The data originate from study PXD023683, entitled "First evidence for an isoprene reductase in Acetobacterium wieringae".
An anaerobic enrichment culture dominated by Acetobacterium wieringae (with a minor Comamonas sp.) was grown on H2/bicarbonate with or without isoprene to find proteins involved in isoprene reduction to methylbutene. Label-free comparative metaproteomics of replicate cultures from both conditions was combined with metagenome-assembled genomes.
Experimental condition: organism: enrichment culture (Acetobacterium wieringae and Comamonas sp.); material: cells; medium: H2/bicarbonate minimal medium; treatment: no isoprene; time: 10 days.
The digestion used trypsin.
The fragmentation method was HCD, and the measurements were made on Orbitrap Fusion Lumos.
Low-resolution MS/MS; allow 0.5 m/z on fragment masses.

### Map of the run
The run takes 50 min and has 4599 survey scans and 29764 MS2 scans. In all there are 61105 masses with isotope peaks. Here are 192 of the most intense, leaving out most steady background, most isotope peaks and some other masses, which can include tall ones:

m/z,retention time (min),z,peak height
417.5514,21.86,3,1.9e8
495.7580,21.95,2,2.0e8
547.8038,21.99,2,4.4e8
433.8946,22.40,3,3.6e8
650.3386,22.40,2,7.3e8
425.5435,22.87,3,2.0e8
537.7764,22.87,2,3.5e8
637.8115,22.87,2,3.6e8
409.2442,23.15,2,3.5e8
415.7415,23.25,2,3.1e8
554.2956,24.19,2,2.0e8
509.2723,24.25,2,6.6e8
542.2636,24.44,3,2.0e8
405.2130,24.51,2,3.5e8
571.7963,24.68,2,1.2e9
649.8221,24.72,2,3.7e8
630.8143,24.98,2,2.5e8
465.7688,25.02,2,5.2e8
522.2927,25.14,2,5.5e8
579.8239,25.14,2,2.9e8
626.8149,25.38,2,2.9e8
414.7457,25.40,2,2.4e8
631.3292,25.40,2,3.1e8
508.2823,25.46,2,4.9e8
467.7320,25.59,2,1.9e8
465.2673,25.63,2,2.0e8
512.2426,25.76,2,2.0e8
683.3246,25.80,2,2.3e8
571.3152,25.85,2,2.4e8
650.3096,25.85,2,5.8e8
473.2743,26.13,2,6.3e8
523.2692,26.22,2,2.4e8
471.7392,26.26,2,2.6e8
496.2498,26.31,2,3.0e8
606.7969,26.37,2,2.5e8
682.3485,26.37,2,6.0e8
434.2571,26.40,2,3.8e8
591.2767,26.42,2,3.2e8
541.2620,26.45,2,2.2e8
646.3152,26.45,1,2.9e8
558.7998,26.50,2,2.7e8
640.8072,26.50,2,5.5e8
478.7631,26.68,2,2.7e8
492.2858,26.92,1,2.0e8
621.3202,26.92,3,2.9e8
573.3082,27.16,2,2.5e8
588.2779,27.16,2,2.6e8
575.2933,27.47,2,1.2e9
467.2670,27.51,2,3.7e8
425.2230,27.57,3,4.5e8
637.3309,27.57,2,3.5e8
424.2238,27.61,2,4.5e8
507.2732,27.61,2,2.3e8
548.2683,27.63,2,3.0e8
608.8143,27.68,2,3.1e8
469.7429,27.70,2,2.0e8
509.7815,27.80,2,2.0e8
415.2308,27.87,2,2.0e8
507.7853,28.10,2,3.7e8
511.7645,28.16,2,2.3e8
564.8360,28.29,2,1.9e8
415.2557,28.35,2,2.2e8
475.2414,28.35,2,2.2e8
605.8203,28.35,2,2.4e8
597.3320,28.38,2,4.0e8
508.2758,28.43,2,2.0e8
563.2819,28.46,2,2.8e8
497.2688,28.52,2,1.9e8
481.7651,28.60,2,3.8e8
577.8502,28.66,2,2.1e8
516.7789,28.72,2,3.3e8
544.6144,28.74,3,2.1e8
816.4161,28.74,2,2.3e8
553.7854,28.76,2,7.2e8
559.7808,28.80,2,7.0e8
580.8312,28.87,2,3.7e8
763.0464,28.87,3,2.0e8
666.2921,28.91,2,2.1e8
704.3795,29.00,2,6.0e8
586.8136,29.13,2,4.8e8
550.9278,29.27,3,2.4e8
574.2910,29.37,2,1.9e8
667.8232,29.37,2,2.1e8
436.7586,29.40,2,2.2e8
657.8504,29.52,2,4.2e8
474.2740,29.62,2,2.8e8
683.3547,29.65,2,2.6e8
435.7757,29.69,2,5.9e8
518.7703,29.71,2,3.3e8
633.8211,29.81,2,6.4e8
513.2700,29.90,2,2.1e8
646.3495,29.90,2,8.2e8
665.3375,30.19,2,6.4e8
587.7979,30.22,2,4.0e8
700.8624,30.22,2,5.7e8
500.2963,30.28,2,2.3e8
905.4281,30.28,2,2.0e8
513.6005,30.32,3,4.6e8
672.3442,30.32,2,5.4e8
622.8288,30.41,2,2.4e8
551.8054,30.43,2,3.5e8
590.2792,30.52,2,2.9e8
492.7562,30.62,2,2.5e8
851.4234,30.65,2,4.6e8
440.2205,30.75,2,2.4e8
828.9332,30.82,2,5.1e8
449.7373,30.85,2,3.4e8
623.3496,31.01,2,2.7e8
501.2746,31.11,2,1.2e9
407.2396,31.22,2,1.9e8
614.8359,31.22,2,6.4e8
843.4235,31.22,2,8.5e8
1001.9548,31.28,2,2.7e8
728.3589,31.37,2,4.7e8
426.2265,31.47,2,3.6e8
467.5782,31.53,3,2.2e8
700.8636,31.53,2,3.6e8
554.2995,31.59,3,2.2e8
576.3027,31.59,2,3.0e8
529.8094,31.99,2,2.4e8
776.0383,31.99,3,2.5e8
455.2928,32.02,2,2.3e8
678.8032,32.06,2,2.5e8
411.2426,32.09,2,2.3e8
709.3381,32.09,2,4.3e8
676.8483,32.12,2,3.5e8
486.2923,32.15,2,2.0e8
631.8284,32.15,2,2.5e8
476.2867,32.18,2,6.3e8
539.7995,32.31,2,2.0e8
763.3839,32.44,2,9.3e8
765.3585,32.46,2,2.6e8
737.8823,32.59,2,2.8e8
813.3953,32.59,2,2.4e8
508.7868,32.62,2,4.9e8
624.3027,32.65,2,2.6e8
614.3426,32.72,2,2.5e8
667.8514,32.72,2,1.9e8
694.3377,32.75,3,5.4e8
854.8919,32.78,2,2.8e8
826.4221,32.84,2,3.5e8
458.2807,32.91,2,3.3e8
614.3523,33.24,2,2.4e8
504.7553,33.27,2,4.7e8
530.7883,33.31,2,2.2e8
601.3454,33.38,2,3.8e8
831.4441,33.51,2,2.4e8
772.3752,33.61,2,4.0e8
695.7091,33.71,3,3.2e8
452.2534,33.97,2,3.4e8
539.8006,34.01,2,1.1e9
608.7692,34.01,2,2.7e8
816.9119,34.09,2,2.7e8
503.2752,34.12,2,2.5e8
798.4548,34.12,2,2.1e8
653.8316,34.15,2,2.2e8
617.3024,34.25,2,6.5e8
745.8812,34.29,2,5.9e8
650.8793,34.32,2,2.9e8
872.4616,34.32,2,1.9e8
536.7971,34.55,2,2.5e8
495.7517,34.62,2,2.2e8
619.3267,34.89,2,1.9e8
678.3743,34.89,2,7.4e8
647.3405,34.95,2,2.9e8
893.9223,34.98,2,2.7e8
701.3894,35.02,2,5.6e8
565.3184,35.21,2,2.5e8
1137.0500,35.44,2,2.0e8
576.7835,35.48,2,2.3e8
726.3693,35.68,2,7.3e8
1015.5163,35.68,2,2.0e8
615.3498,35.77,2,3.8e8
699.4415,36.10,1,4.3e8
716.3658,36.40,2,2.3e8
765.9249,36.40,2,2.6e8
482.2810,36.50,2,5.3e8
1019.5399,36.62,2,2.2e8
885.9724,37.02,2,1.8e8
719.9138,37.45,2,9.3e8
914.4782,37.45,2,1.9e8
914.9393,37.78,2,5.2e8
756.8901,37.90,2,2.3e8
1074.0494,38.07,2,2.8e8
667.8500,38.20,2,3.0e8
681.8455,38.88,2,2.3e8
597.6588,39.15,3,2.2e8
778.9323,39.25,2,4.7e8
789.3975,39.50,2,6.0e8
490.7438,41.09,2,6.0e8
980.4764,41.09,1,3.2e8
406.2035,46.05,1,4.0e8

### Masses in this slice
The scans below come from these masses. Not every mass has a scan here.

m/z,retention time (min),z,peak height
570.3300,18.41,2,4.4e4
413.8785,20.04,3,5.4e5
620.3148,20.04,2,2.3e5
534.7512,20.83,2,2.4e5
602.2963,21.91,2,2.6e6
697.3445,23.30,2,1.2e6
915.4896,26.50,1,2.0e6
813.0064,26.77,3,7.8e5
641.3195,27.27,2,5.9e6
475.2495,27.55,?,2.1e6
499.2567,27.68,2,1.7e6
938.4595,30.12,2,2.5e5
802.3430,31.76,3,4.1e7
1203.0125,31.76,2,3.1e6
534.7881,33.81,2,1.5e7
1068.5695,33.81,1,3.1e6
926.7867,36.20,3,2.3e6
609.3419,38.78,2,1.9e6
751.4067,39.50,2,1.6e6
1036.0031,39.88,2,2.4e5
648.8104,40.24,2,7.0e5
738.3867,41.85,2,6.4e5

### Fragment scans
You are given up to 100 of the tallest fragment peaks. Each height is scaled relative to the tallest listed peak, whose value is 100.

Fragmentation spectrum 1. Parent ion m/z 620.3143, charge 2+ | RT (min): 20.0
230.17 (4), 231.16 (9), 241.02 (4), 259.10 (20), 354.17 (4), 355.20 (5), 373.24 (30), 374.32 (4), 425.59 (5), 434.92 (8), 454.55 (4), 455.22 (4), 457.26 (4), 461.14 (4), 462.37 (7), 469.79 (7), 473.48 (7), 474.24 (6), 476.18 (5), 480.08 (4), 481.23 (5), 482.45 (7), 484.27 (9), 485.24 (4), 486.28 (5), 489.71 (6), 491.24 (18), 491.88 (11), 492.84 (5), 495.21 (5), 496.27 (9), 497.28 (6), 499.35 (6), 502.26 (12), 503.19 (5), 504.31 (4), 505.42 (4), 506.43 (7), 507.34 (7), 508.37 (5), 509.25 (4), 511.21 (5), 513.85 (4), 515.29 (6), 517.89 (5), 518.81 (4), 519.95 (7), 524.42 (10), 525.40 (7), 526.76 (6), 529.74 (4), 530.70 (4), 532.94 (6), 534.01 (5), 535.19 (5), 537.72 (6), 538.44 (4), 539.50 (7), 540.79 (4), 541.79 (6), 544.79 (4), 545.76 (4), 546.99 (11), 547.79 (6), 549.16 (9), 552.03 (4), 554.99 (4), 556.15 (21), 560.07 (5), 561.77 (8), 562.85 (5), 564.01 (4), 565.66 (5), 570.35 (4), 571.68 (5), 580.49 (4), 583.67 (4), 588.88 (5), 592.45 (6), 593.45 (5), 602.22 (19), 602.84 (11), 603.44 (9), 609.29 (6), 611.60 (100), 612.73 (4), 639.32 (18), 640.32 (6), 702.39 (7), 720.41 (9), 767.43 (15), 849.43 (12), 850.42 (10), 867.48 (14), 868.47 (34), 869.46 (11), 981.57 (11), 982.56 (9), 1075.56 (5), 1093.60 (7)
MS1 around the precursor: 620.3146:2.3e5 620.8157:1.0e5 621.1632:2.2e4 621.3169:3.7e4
Ions assigned: 373.24 is y3, 502.26 is y4, 639.32 is y5, 767.43 is y6, 868.47 is y7, 434.92 is y7^2+, 981.57 is y8, 491.24 is y8^2+, 556.15 is y9^2+, 259.10 is b2, 867.48 is b7, 484.27 is y4-H2O, 241.02 is b2-H2O, 354.17 is b3-H2O, 455.22 is b4-H2O, 720.41 is b6-H2O, 849.43 is b7-H2O, 1075.56 is b9-H2O, 231.16 is a2, 611.60 is parent-H2O^2+, 374.32 is y3 13C, 503.19 is y4 13C, 640.32 is y5 13C, 869.46 is y7 13C, 982.56 is y8 13C
Possible sequences:
  EEITKHEPEK (0.99)

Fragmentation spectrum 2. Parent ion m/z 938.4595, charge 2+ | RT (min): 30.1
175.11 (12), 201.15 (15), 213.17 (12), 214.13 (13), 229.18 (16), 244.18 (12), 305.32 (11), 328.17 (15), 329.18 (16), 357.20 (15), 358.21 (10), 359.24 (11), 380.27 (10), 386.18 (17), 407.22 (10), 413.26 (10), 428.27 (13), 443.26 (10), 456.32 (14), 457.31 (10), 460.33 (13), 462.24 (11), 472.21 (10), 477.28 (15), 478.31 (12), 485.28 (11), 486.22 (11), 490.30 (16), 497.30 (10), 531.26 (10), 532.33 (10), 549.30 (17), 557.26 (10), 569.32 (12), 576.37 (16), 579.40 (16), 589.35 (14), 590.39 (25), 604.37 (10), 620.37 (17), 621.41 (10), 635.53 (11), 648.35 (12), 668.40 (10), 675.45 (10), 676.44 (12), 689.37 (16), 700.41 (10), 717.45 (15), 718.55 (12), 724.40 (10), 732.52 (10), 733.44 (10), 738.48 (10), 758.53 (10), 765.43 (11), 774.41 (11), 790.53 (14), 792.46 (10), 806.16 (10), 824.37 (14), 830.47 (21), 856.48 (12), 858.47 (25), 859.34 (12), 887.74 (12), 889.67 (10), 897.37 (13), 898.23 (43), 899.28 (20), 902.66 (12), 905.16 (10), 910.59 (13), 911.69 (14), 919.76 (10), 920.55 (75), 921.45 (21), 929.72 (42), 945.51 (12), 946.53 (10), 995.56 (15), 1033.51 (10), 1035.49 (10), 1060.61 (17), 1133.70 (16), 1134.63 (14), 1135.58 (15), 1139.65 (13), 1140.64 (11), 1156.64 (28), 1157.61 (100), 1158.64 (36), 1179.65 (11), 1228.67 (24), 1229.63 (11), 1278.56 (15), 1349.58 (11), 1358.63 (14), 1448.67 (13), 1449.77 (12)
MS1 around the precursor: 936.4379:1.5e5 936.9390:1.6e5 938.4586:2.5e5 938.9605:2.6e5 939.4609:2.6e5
Ions assigned: 305.32 is y3, 490.30 is y5, 589.35 is y6, 717.45 is y7, 830.47 is y8, 945.51 is y9, 1060.61 is y10, 1157.61 is y11, 579.40 is y11^2+, 1228.67 is y12, 1448.67 is y14, 357.20 is b4, 428.27 is b5, 485.28 is b6, 648.35 is b7, 700.41 is y7-NH3, 1139.65 is y11-H2O, 214.13 is a3, 329.18 is a4, 620.37 is a7, 929.72 is parent-H2O^2+, 1140.64 is y11-H2O 13C, 1158.64 is y11 13C, 1229.63 is y12 13C, 1449.77 is y14 13C
Possible sequences:
  AAVDAGYAPN[+0.9840]DLQVGQTGK (0.95)

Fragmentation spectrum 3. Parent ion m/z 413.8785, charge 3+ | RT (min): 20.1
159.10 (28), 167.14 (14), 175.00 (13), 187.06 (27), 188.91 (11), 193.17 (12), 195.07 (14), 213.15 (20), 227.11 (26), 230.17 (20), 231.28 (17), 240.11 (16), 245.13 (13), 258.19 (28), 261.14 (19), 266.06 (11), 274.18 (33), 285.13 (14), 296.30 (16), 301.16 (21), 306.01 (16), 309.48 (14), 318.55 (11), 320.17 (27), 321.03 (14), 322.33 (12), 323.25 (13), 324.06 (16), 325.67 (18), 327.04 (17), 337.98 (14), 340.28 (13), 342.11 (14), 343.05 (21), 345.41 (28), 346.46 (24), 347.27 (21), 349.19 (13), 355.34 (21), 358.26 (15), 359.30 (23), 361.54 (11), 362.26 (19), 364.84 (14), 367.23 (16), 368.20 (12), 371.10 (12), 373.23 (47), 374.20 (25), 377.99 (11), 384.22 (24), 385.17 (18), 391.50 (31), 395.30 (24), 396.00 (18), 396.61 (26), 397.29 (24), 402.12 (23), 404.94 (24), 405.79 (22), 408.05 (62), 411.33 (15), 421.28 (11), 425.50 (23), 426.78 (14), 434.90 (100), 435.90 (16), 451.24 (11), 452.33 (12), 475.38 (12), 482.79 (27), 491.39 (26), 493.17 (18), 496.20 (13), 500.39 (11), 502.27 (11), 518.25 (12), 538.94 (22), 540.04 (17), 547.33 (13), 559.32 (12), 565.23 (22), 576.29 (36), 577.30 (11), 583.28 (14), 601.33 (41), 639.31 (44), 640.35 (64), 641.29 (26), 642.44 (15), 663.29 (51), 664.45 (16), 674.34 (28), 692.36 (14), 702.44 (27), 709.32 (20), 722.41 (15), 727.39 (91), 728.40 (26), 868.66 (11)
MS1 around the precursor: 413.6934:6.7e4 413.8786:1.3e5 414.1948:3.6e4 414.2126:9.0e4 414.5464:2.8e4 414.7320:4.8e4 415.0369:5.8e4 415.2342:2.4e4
The same neutral mass as scan 1, in a different charge state and at about the same time. The peaks in common include that scan's y3, y4, y5, y7^2+ and y8^2+.
Ions assigned: 373.23 is y3, 502.27 is y4, 639.31 is y5, 320.17 is y5^2+, 384.22 is y6^2+, 434.90 is y7^2+, 491.39 is y8^2+, 601.33 is b5, 301.16 is b5^2+, 408.05 is parent-H2O^3+
Possible sequences:
  EEITKHEPEK (0.99)

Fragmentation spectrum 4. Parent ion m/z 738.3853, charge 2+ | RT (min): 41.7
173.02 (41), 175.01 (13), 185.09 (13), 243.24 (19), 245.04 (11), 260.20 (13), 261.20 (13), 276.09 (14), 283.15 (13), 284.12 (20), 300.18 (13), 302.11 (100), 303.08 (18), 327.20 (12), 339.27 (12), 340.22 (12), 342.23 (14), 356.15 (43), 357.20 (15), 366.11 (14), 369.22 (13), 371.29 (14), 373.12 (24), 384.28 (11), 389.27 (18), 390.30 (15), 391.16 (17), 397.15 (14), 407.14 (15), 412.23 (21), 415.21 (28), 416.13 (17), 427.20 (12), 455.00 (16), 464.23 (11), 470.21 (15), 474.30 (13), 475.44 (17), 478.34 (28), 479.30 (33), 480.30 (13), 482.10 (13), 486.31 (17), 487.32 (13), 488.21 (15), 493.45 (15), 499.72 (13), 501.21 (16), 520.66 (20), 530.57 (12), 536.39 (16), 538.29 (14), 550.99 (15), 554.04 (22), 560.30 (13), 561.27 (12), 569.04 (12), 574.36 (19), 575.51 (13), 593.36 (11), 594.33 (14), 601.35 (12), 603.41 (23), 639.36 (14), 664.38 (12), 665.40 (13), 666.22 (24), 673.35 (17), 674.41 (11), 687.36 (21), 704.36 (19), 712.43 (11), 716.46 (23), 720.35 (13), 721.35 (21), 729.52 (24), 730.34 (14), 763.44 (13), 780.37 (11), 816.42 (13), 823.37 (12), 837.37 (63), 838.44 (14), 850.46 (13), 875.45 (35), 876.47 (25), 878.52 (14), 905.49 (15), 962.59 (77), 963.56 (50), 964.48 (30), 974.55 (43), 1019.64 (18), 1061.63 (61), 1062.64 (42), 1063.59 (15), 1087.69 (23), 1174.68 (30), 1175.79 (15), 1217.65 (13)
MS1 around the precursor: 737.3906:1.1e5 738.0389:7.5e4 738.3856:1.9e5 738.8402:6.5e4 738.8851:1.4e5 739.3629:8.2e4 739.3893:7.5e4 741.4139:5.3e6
Ions assigned: 276.09 is y2, 389.27 is y3, 536.39 is y4, 665.40 is y5, 875.45 is y7, 962.59 is y8, 1061.63 is y9, 1174.68 is y10, 173.02 is b2, 302.11 is b3, 415.21 is b4, 601.35 is b6, 371.29 is y3-H2O, 284.12 is b3-H2O, 397.15 is b4-H2O, 486.31 is a5, 729.52 is parent-H2O^2+, 876.47 is y7 13C, 963.56 is y8 13C, 1062.64 is y9 13C, 1175.79 is y10 13C
Possible sequences:
  N[+0.9840]GEIVSPLEFIEK (0.98)

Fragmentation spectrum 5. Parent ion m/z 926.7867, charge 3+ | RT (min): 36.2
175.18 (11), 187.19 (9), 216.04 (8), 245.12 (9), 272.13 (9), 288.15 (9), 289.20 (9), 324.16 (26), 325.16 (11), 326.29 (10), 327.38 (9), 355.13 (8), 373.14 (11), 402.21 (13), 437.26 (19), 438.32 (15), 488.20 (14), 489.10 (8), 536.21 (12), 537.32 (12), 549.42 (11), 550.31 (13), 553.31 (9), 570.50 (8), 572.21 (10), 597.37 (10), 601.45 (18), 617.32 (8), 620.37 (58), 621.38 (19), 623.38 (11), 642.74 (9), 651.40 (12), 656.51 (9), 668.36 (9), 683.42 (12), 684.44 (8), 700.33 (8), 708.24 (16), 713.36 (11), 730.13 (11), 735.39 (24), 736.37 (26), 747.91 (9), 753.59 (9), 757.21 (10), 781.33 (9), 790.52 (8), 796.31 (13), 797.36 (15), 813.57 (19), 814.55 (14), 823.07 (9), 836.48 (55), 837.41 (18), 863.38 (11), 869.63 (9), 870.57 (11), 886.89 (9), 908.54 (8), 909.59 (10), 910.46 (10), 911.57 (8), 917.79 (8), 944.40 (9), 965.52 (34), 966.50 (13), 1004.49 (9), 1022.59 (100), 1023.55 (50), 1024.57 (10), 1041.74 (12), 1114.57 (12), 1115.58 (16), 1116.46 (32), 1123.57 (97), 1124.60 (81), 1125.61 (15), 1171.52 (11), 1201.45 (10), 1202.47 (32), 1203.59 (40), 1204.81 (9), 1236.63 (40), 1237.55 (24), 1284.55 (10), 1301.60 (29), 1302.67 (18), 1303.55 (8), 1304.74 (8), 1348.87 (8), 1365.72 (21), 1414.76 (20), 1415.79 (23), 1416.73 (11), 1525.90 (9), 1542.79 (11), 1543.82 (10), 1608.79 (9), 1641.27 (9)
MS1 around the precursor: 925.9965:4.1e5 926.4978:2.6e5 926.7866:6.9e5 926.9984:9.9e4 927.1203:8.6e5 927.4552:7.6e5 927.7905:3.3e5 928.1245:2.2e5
Ions assigned: 175.18 is y1, 289.20 is y2, 402.21 is y3, 549.42 is y4, 620.37 is y5, 735.39 is y6, 836.48 is y7, 965.52 is y8, 1123.57 is y10, 1236.63 is y11, 1365.72 is y12, 747.91 is y13^2+, 1608.79 is y14, 869.63 is y15^2+, 700.33 is b6, 813.57 is b7, 1041.74 is b9, 1542.79 is b13, 1115.58 is b20^2+, 272.13 is y2-NH3, 1004.49 is y9-H2O, 917.79 is y16-H2O^2+, 908.54 is b8-H2O, 909.59 is b8-NH3, 683.42 is y12^2+ or b6-NH3, 1022.59 is y9 or b18^2+, 621.38 is y5 13C, 837.41 is y7 13C, 966.50 is y8 13C, 1124.60 is y10 13C, 1237.55 is y11 13C, 1543.82 is b13 13C
Possible sequences:
  IKNNETLLDENEELTGETDAFLNR (0.99)

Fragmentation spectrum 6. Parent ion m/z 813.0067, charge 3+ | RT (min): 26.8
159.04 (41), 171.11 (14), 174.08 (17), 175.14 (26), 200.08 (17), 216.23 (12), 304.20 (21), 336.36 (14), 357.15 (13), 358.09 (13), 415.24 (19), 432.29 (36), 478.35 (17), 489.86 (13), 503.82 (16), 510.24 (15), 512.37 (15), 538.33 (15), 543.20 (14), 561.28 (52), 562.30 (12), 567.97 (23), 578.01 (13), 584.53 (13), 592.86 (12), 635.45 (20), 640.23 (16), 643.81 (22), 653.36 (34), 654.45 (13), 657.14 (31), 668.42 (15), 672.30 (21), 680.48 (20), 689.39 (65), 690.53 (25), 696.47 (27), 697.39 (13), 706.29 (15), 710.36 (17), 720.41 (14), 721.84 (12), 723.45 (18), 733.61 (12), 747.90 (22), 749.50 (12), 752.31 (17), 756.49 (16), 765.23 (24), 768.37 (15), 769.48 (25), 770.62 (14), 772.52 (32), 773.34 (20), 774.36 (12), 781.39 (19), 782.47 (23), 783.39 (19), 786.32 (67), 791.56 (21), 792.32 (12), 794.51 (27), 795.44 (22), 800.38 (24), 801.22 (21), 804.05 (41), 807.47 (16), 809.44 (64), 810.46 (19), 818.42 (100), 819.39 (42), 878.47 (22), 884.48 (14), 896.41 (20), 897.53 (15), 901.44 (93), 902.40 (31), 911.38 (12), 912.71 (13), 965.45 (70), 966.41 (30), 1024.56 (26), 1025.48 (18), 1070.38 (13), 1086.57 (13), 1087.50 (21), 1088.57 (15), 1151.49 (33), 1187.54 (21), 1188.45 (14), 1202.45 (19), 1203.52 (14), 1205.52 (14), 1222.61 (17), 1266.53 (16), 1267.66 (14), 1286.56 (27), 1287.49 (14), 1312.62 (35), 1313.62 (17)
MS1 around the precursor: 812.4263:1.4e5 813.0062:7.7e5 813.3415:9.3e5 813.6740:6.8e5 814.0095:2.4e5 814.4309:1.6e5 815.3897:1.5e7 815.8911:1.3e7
Ions assigned: 175.14 is y1, 304.20 is y2, 432.29 is y3, 561.28 is y4, 689.39 is y5, 818.42 is y6, 965.45 is y7, 1151.49 is y8, 1266.53 is y9, 171.11 is b2, 538.33 is b5, 653.36 is b6, 710.36 is b7, 809.44 is b8, 896.41 is b9, 1024.56 is b10, 1286.56 is b12, 643.81 is b12^2+, 415.24 is y3-NH3, 672.30 is y5-NH3, 800.38 is y6-H2O, 878.47 is b9-H2O, 781.39 is a8, 159.04 is imm W, 562.30 is y4 13C, 654.45 is b6 13C, 690.53 is y5 13C, 819.39 is y6 13C, 966.41 is y7 13C, 1025.48 is b10 13C, 1267.66 is y9 13C, 1287.49 is b12 13C
Possible sequences:
  IGETHDGVSQM[+15.9949]DWM[+15.9949]EQEQER (0.99)

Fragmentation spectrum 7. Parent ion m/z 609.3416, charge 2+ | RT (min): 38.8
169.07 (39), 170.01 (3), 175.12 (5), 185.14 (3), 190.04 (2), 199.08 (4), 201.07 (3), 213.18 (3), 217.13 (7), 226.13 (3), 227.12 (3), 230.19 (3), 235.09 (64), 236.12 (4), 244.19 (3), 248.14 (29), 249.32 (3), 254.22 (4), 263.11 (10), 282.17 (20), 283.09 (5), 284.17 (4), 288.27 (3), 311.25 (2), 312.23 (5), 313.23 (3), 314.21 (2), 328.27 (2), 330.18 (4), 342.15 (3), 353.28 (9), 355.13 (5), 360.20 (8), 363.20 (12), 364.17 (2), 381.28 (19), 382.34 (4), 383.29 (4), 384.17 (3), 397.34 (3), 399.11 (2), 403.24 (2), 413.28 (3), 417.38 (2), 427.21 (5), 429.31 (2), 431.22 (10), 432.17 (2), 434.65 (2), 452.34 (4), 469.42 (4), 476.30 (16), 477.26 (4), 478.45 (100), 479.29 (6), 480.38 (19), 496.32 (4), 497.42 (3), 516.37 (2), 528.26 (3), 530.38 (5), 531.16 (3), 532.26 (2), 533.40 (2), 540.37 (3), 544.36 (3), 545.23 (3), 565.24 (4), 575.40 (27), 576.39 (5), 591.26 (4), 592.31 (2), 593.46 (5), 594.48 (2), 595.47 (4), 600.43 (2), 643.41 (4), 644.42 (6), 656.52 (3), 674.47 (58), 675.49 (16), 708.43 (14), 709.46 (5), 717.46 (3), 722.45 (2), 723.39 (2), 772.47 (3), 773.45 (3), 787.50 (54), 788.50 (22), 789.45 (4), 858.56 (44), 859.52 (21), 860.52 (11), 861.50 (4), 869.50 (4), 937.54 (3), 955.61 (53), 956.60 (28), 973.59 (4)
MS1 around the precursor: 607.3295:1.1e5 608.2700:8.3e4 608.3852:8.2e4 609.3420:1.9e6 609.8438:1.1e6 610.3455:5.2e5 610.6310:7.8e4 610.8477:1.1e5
Ions assigned: 248.14 is y2, 363.20 is y3, 476.30 is y4, 575.40 is y5, 674.47 is y6, 787.50 is y7, 858.56 is y8, 955.61 is y9, 478.45 is y9^2+, 263.11 is b2, 360.20 is b3, 431.22 is b4, 544.36 is b5, 643.41 is b6, 230.19 is y2-H2O, 342.15 is b3-H2O, 413.28 is b4-H2O, 235.09 is a2, 403.24 is a4, 364.17 is y3 13C, 432.17 is b4 13C, 477.26 is y4 13C, 576.39 is y5 13C, 675.49 is y6 13C, 788.50 is y7 13C, 859.52 is y8 13C, 956.60 is y9 13C
Possible sequences:
  DFPAIVVIDTK (0.99)

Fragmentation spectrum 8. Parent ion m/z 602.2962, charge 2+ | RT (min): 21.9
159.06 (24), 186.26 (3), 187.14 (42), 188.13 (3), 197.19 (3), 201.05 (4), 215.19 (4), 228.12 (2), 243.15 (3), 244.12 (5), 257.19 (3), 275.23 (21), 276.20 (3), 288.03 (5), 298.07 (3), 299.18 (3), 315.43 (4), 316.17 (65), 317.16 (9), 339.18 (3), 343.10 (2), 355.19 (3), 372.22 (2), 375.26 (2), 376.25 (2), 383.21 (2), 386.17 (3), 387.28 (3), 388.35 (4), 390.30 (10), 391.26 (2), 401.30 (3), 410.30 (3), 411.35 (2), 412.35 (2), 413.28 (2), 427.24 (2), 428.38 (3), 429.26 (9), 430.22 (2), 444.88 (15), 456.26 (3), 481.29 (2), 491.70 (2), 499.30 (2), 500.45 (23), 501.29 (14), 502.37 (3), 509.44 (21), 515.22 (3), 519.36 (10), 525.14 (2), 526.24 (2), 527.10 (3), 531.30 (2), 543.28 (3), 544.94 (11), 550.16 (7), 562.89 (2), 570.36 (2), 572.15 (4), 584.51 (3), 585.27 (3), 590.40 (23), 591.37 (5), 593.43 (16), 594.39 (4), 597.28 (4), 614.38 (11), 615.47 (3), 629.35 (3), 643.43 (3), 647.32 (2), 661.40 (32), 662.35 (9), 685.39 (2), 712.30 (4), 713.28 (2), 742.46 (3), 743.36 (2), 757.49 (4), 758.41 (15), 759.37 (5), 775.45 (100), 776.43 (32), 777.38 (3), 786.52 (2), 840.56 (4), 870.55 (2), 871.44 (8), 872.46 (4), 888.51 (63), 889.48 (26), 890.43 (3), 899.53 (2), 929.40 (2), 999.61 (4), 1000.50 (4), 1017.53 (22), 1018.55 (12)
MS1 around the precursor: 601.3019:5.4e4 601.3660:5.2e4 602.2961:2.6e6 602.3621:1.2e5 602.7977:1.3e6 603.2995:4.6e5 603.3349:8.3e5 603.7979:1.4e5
Ions assigned: 275.23 is y2, 390.30 is y3, 519.36 is y4, 590.40 is y5, 661.40 is y6, 775.45 is y7, 888.51 is y8, 444.88 is y8^2+, 1017.53 is y9, 509.44 is y9^2+, 544.94 is y10^2+, 187.14 is b2, 316.17 is b3, 429.26 is b4, 543.28 is b5, 614.38 is b6, 685.39 is b7, 929.40 is b9, 643.43 is y6-H2O, 757.49 is y7-H2O, 758.41 is y7-NH3, 870.55 is y8-H2O, 999.61 is y9-H2O, 500.45 is y9-H2O^2+, 298.07 is b3-H2O, 526.24 is b5-NH3, 597.28 is b6-NH3, 159.06 is a2, 401.30 is a4, 593.43 is parent-H2O^2+, 391.26 is y3 13C, 430.22 is b4 13C, 591.37 is y5 13C, 615.47 is b6 13C, 662.35 is y6 13C, 759.37 is y7-NH3 13C, 776.43 is y7 13C, 889.48 is y8 13C, 1018.55 is y9 13C
Possible sequences:
  DAELNAAEDKK (0.99)

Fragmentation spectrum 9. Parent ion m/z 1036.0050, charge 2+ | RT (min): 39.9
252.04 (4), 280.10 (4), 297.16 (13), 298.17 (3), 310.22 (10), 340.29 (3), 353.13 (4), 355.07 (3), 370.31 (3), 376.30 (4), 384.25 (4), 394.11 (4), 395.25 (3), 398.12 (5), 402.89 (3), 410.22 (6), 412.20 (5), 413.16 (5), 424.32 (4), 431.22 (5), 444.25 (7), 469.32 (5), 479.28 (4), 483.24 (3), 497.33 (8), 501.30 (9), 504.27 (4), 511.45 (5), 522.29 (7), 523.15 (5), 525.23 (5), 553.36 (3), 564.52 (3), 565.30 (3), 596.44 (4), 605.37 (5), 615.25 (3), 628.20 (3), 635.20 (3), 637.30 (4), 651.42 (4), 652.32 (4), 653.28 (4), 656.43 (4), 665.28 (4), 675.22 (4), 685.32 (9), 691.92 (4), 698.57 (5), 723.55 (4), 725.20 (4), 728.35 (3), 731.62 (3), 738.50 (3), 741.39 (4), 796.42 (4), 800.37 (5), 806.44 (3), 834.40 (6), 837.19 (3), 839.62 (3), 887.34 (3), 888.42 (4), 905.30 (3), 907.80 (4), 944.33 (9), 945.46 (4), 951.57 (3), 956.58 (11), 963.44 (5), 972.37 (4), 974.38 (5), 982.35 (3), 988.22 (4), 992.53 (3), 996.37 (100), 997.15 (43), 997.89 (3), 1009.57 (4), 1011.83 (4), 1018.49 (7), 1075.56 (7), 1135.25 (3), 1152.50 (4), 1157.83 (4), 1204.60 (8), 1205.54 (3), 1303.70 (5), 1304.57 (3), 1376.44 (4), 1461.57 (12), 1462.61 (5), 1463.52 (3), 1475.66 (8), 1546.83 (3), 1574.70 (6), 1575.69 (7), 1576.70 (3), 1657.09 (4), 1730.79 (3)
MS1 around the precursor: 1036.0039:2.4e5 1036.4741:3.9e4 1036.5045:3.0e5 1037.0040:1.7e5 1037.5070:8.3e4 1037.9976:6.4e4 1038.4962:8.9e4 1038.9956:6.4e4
Ions assigned: 310.22 is y2, 522.29 is y4, 685.32 is y5, 800.37 is y6, 887.34 is y7, 944.33 is y8, 1075.56 is y9, 1204.60 is y10, 652.32 is y11^2+, 1461.57 is y13, 1574.70 is y14, 1730.79 is y16, 497.33 is b6, 504.27 is y4-H2O, 479.28 is b6-H2O, 370.31 is a5, 469.32 is a6, 945.46 is y8 13C, 1205.54 is y10 13C, 1462.61 is y13 13C, 1575.69 is y14 13C
Possible sequences:
  LGGLGVLSAVEMGSDYPDYK (0.99)

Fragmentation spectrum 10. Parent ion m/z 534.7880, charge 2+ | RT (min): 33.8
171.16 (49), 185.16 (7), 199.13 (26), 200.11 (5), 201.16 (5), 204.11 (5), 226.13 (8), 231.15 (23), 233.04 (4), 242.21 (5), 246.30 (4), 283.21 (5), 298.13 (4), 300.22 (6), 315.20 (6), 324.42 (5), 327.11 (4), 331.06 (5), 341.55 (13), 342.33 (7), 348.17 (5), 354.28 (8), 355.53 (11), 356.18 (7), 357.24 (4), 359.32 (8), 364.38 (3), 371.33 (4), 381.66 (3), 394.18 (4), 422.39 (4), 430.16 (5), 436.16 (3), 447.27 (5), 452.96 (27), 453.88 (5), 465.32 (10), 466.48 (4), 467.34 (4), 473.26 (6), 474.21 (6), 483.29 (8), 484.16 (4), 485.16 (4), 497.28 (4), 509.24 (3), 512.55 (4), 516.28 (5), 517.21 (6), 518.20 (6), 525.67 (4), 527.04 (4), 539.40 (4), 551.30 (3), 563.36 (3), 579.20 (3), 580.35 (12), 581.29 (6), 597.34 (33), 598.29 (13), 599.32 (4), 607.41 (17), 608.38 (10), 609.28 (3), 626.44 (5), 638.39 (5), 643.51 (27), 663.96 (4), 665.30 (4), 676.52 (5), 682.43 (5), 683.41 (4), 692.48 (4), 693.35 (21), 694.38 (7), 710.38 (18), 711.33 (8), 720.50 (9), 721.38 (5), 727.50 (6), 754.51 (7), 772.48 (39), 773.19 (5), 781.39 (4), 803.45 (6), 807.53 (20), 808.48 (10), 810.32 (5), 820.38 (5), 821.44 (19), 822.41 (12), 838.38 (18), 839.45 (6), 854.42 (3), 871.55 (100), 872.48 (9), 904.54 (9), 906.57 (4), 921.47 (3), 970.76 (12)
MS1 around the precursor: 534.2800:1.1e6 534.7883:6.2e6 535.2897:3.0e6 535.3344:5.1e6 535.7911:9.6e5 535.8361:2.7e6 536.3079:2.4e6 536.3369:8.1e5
Ions assigned: 231.15 is y2, 359.32 is y3, 283.21 is b3, 354.28 is b4, 483.29 is b5, 597.34 is b6, 710.38 is b7, 838.38 is b8, 465.32 is b5-H2O, 579.20 is b6-H2O, 580.35 is b6-NH3, 693.35 is b7-NH3, 820.38 is b8-H2O, 821.44 is b8-NH3, 466.48 is b5-H2O 13C, 581.29 is b6-NH3 13C, 598.29 is b6 13C, 694.38 is b7-NH3 13C, 711.33 is b7 13C, 822.41 is b8-NH3 13C, 839.45 is b8 13C
Possible sequences:
  GPQAENIQVI (0.99)

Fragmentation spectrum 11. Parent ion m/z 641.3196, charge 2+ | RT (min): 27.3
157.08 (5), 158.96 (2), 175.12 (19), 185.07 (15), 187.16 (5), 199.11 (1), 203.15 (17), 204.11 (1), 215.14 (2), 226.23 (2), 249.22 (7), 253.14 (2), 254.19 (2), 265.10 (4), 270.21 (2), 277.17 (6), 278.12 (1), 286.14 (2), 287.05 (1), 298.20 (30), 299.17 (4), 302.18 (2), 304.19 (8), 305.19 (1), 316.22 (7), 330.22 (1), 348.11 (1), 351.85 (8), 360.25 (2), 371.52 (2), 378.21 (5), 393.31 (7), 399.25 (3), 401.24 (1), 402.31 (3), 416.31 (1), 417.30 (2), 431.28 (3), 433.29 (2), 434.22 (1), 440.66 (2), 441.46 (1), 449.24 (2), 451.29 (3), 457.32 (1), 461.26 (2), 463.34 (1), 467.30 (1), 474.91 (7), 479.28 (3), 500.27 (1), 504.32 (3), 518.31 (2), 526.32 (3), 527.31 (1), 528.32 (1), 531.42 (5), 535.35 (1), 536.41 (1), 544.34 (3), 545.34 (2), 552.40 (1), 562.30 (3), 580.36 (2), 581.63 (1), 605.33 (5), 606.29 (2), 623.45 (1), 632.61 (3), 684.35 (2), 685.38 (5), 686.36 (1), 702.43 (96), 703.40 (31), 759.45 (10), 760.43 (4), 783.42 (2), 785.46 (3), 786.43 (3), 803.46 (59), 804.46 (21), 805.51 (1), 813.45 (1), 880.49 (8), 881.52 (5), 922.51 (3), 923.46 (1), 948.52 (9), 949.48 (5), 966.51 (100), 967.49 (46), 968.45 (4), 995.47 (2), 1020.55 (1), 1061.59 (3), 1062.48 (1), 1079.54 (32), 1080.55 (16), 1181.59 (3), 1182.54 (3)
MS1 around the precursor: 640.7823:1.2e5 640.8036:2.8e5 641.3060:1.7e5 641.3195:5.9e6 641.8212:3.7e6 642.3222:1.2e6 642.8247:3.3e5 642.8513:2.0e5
Ions assigned: 304.19 is y2, 504.32 is y4, 605.33 is y5, 702.43 is y6, 351.85 is y6^2+, 803.46 is y7, 402.31 is y7^2+, 966.51 is y8, 1079.54 is y9, 203.15 is b2, 316.22 is b3, 479.28 is b4, 157.08 is y1-H2O, 286.14 is y2-H2O, 684.35 is y6-H2O, 685.38 is y6-NH3, 785.46 is y7-H2O, 948.52 is y8-H2O, 1061.59 is y9-H2O, 185.07 is b2-H2O, 298.20 is b3-H2O, 562.30 is b5-H2O, 451.29 is a4, 175.12 is y1 or a2, 606.29 is y5 13C, 686.36 is y6-NH3 13C, 703.40 is y6 13C, 804.46 is y7 13C, 967.49 is y8 13C, 1062.48 is y9-H2O 13C, 1080.55 is y9 13C
Possible sequences:
  TTIYTPTAEER (0.99)

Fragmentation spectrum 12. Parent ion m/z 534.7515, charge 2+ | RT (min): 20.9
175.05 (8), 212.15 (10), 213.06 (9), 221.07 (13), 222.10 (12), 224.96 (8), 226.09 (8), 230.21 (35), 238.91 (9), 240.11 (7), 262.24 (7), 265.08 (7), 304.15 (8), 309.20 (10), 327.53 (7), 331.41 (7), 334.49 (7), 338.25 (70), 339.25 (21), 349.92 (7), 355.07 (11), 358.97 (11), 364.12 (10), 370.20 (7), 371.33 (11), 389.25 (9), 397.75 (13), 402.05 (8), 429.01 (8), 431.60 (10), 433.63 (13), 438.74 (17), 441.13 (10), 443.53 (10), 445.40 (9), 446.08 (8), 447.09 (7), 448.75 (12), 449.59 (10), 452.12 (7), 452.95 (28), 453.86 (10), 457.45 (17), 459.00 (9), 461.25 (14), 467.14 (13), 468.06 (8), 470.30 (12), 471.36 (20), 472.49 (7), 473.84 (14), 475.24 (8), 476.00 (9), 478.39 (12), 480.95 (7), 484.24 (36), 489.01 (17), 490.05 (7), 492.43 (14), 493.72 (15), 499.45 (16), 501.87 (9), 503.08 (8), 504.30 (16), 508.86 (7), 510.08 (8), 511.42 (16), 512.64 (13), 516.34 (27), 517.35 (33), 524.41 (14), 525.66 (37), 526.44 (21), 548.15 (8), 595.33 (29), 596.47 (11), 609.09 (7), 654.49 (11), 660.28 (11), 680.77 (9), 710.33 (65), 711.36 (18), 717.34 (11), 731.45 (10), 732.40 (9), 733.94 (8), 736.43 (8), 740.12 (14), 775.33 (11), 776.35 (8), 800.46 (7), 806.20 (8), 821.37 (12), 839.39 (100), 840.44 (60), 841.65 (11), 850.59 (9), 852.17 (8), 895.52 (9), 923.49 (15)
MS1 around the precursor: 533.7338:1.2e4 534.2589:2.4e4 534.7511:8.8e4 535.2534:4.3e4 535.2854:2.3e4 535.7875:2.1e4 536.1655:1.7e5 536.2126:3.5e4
Ions assigned: 175.05 is y1, 338.25 is y2, 524.41 is y4, 595.33 is y5, 710.33 is y6, 839.39 is y7, 484.24 is y8^2+, 230.21 is b2, 731.45 is b7, 821.37 is y7-H2O, 212.15 is b2-H2O, 525.66 is parent-H2O^2+, 596.47 is y5 13C, 711.36 is y6 13C, 840.44 is y7 13C
Possible sequences:
  TKEDAADYR (0.99)

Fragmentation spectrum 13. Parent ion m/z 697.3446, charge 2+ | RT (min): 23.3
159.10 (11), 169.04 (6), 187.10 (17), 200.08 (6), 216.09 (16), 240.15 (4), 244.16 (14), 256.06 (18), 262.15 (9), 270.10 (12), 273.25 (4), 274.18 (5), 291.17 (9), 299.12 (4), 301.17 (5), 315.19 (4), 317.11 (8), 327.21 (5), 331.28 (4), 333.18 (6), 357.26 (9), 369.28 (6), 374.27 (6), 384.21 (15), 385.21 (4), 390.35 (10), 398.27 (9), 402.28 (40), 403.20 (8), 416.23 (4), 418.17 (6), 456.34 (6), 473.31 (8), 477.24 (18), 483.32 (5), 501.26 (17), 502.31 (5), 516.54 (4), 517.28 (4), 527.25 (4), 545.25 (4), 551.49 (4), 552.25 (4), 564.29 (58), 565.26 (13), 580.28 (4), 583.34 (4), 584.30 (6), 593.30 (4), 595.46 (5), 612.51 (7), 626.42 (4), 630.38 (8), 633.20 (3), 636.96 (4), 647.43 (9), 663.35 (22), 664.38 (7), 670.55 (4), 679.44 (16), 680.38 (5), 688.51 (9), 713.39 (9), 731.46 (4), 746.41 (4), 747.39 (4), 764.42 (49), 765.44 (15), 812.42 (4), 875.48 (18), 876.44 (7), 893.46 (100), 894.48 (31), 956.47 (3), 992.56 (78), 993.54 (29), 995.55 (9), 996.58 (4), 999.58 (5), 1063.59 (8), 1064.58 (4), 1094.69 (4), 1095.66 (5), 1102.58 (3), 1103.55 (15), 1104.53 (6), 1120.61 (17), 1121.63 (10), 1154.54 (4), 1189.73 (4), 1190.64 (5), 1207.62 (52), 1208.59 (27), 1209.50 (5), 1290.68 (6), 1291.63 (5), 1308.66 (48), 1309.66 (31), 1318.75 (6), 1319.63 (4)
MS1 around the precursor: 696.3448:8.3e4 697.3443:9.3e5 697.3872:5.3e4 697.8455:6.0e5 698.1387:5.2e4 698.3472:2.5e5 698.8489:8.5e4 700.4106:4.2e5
Ions assigned: 262.15 is y2, 333.18 is y3, 390.35 is y4, 477.24 is y5, 564.29 is y6, 663.35 is y7, 764.42 is y8, 893.46 is y9, 992.56 is y10, 1120.61 is y11, 274.18 is b3, 402.28 is b4, 501.26 is b5, 630.38 is b6, 731.46 is b7, 244.16 is y2-H2O, 315.19 is y3-H2O, 746.41 is y8-H2O, 747.39 is y8-NH3, 875.48 is y9-H2O, 1102.58 is y11-H2O, 1103.55 is y11-NH3, 256.06 is b3-H2O, 384.21 is b4-H2O, 483.32 is b5-H2O, 713.39 is b7-H2O, 812.42 is b8-H2O, 374.27 is a4, 473.31 is a5, 688.51 is parent-H2O^2+, 403.20 is b4 13C, 502.31 is b5 13C, 565.26 is y6 13C, 664.38 is y7 13C, 765.44 is y8 13C, 894.48 is y9 13C, 993.54 is y10 13C, 1104.53 is y11-NH3 13C, 1121.63 is y11 13C
Possible sequences:
  ATTQVETVSSGADK (0.99)

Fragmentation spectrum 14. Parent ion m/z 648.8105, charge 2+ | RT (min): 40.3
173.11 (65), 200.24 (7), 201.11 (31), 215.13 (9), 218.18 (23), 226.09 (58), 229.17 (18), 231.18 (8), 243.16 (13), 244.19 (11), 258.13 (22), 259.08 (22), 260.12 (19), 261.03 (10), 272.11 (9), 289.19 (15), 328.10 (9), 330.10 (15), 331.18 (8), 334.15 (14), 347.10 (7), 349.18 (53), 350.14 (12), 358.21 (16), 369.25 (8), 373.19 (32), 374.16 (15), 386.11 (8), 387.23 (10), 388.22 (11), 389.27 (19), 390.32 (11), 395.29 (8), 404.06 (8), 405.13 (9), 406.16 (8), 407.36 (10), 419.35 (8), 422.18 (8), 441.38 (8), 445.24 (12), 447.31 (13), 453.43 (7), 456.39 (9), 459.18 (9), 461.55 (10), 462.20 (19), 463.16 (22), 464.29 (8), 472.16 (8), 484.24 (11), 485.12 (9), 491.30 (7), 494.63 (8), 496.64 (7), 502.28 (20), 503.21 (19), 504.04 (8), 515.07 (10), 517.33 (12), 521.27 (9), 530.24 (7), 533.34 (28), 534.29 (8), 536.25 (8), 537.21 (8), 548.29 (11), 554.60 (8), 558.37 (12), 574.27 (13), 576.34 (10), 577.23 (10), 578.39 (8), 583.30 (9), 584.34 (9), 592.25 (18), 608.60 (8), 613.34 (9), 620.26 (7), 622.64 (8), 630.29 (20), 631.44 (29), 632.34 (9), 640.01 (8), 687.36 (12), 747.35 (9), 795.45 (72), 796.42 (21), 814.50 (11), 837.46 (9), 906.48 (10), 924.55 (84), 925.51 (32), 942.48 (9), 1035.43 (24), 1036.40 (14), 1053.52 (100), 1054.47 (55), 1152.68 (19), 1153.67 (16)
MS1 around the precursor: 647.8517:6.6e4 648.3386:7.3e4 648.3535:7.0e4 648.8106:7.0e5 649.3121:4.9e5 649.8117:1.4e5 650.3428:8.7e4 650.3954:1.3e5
Ions assigned: 218.18 is y2, 349.18 is y3, 462.20 is y4, 533.34 is y5, 795.45 is y7, 924.55 is y8, 1053.52 is y9, 1152.68 is y10, 244.19 is b2, 373.19 is b3, 502.28 is b4, 200.24 is y2-H2O, 201.11 is y2-NH3, 445.24 is y4-NH3, 906.48 is y8-H2O, 226.09 is b2-H2O, 484.24 is b4-H2O, 640.01 is parent-H2O^2+, 350.14 is y3 13C, 534.29 is y5 13C, 796.42 is y7 13C, 925.51 is y8 13C, 1054.47 is y9 13C, 1153.67 is y10 13C
Possible sequences:
  [+43.0058]-TVEEFDAIMAK (0.85)
  none of these (0.15)

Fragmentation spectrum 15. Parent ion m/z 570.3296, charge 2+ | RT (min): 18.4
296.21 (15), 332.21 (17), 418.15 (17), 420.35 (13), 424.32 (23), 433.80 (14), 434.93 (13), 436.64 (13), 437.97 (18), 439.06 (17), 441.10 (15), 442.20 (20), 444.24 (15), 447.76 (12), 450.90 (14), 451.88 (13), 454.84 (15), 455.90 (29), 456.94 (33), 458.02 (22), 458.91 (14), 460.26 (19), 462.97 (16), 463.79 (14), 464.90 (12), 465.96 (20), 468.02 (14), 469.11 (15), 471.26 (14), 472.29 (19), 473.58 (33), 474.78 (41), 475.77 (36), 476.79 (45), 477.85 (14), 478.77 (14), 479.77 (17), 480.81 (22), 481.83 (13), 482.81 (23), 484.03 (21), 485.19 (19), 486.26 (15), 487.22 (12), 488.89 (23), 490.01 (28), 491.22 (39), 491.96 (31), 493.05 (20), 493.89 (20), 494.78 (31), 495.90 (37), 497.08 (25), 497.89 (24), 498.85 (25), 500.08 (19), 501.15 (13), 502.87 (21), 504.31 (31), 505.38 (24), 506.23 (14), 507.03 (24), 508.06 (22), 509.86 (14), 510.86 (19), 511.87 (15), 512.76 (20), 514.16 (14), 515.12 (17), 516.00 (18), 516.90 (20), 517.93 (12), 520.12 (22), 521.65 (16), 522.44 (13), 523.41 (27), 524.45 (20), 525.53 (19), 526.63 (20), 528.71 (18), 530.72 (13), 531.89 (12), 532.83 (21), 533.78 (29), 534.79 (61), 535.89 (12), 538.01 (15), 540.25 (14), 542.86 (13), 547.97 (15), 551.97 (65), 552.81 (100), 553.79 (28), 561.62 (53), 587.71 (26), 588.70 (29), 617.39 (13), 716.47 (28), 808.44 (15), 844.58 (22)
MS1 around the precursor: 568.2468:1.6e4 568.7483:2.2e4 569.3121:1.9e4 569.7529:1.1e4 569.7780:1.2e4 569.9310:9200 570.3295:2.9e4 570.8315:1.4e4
Ions assigned: 332.21 is y3, 504.31 is y5, 617.39 is y6, 716.47 is y7, 844.58 is y8, 491.22 is y9^2+, 296.21 is b3, 424.32 is b4, 523.41 is b5, 808.44 is b8, 561.62 is parent-H2O^2+
Possible sequences:
  TGHKVLGDGKK (0.99)

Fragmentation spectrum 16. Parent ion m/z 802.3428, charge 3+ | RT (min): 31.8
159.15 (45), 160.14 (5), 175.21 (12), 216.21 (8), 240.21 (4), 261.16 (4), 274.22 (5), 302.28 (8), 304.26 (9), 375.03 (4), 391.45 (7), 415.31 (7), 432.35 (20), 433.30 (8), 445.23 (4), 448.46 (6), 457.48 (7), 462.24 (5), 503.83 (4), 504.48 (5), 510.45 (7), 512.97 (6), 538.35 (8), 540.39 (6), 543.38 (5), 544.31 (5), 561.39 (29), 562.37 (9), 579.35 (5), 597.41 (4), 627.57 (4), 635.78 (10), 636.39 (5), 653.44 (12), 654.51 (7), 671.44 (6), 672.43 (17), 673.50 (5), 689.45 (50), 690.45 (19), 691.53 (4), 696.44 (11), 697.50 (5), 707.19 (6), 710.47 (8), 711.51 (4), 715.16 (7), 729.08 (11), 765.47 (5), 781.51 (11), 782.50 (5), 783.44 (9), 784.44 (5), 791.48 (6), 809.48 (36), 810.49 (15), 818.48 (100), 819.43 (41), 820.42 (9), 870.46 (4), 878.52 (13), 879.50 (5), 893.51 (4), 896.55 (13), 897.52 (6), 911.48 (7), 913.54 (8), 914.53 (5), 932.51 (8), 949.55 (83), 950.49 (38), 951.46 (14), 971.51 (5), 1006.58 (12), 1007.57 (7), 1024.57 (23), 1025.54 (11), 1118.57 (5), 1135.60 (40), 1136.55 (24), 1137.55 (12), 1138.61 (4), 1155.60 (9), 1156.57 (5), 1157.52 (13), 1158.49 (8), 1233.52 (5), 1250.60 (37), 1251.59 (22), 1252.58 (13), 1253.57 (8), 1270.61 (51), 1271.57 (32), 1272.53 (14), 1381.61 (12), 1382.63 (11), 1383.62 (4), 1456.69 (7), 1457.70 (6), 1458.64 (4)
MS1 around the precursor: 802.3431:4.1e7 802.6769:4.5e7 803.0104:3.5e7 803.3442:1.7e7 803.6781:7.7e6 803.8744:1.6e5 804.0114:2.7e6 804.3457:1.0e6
Compared with scan 6, the neutral mass is about 31.99 Da lighter. Recurring here: scan 6's b9, b10, y1, y2, y3, y4, y5 and y6.
Ions assigned: 175.21 is y1, 304.26 is y2, 432.35 is y3, 561.39 is y4, 689.45 is y5, 818.48 is y6, 949.55 is y7, 1135.60 is y8, 1250.60 is y9, 1381.61 is y10, 538.35 is b5, 653.44 is b6, 710.47 is b7, 809.48 is b8, 896.55 is b9, 1024.57 is b10, 512.97 is b10^2+, 1155.60 is b11, 1270.61 is b12, 635.78 is b12^2+, 1456.69 is b13, 729.08 is b13^2+, 415.31 is y3-NH3, 543.38 is y4-H2O, 671.44 is y5-H2O, 672.43 is y5-NH3, 932.51 is y7-NH3, 791.48 is b8-H2O, 878.52 is b9-H2O, 1006.58 is b10-H2O, 781.51 is a8, 159.15 is imm W, 562.37 is y4 13C, 673.50 is y5-NH3 13C, 690.45 is y5 13C, 711.51 is b7 13C, 810.49 is b8 13C, 819.43 is y6 13C, 879.50 is b9-H2O 13C, 897.52 is b9 13C, 950.49 is y7 13C, 1025.54 is b10 13C, 1136.55 is y8 13C, 1156.57 is b11 13C, 1251.59 is y9 13C, 1271.57 is b12 13C, 1382.63 is y10 13C, 1457.70 is b13 13C
Possible sequences:
  IGETHDGVSQMDWMEQEQER (0.99)

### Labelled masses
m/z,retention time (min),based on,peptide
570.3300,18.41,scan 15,TGHKVLGDGKK
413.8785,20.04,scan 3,EEITKHEPEK
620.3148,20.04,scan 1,EEITKHEPEK
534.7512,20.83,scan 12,TKEDAADYR
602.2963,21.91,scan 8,DAELNAAEDKK
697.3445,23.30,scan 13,ATTQVETVSSGADK
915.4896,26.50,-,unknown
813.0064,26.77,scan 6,IGETHDGVSQM[+15.9949]DWM[+15.9949]EQEQER
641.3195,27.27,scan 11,TTIYTPTAEER
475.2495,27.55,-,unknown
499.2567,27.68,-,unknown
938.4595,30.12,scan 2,AAVDAGYAPN[+0.9840]DLQVGQTGK
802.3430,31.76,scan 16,IGETHDGVSQMDWMEQEQER
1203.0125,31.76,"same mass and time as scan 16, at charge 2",IGETHDGVSQMDWMEQEQER
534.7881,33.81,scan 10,GPQAENIQVI
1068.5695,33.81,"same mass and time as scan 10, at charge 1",GPQAENIQVI
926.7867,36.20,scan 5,IKNNETLLDENEELTGETDAFLNR
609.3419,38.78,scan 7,DFPAIVVIDTK
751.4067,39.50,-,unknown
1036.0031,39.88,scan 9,LGGLGVLSAVEMGSDYPDYK
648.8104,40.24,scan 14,[+43.0058]-TVEEFDAIMAK
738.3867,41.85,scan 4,N[+0.9840]GEIVSPLEFIEK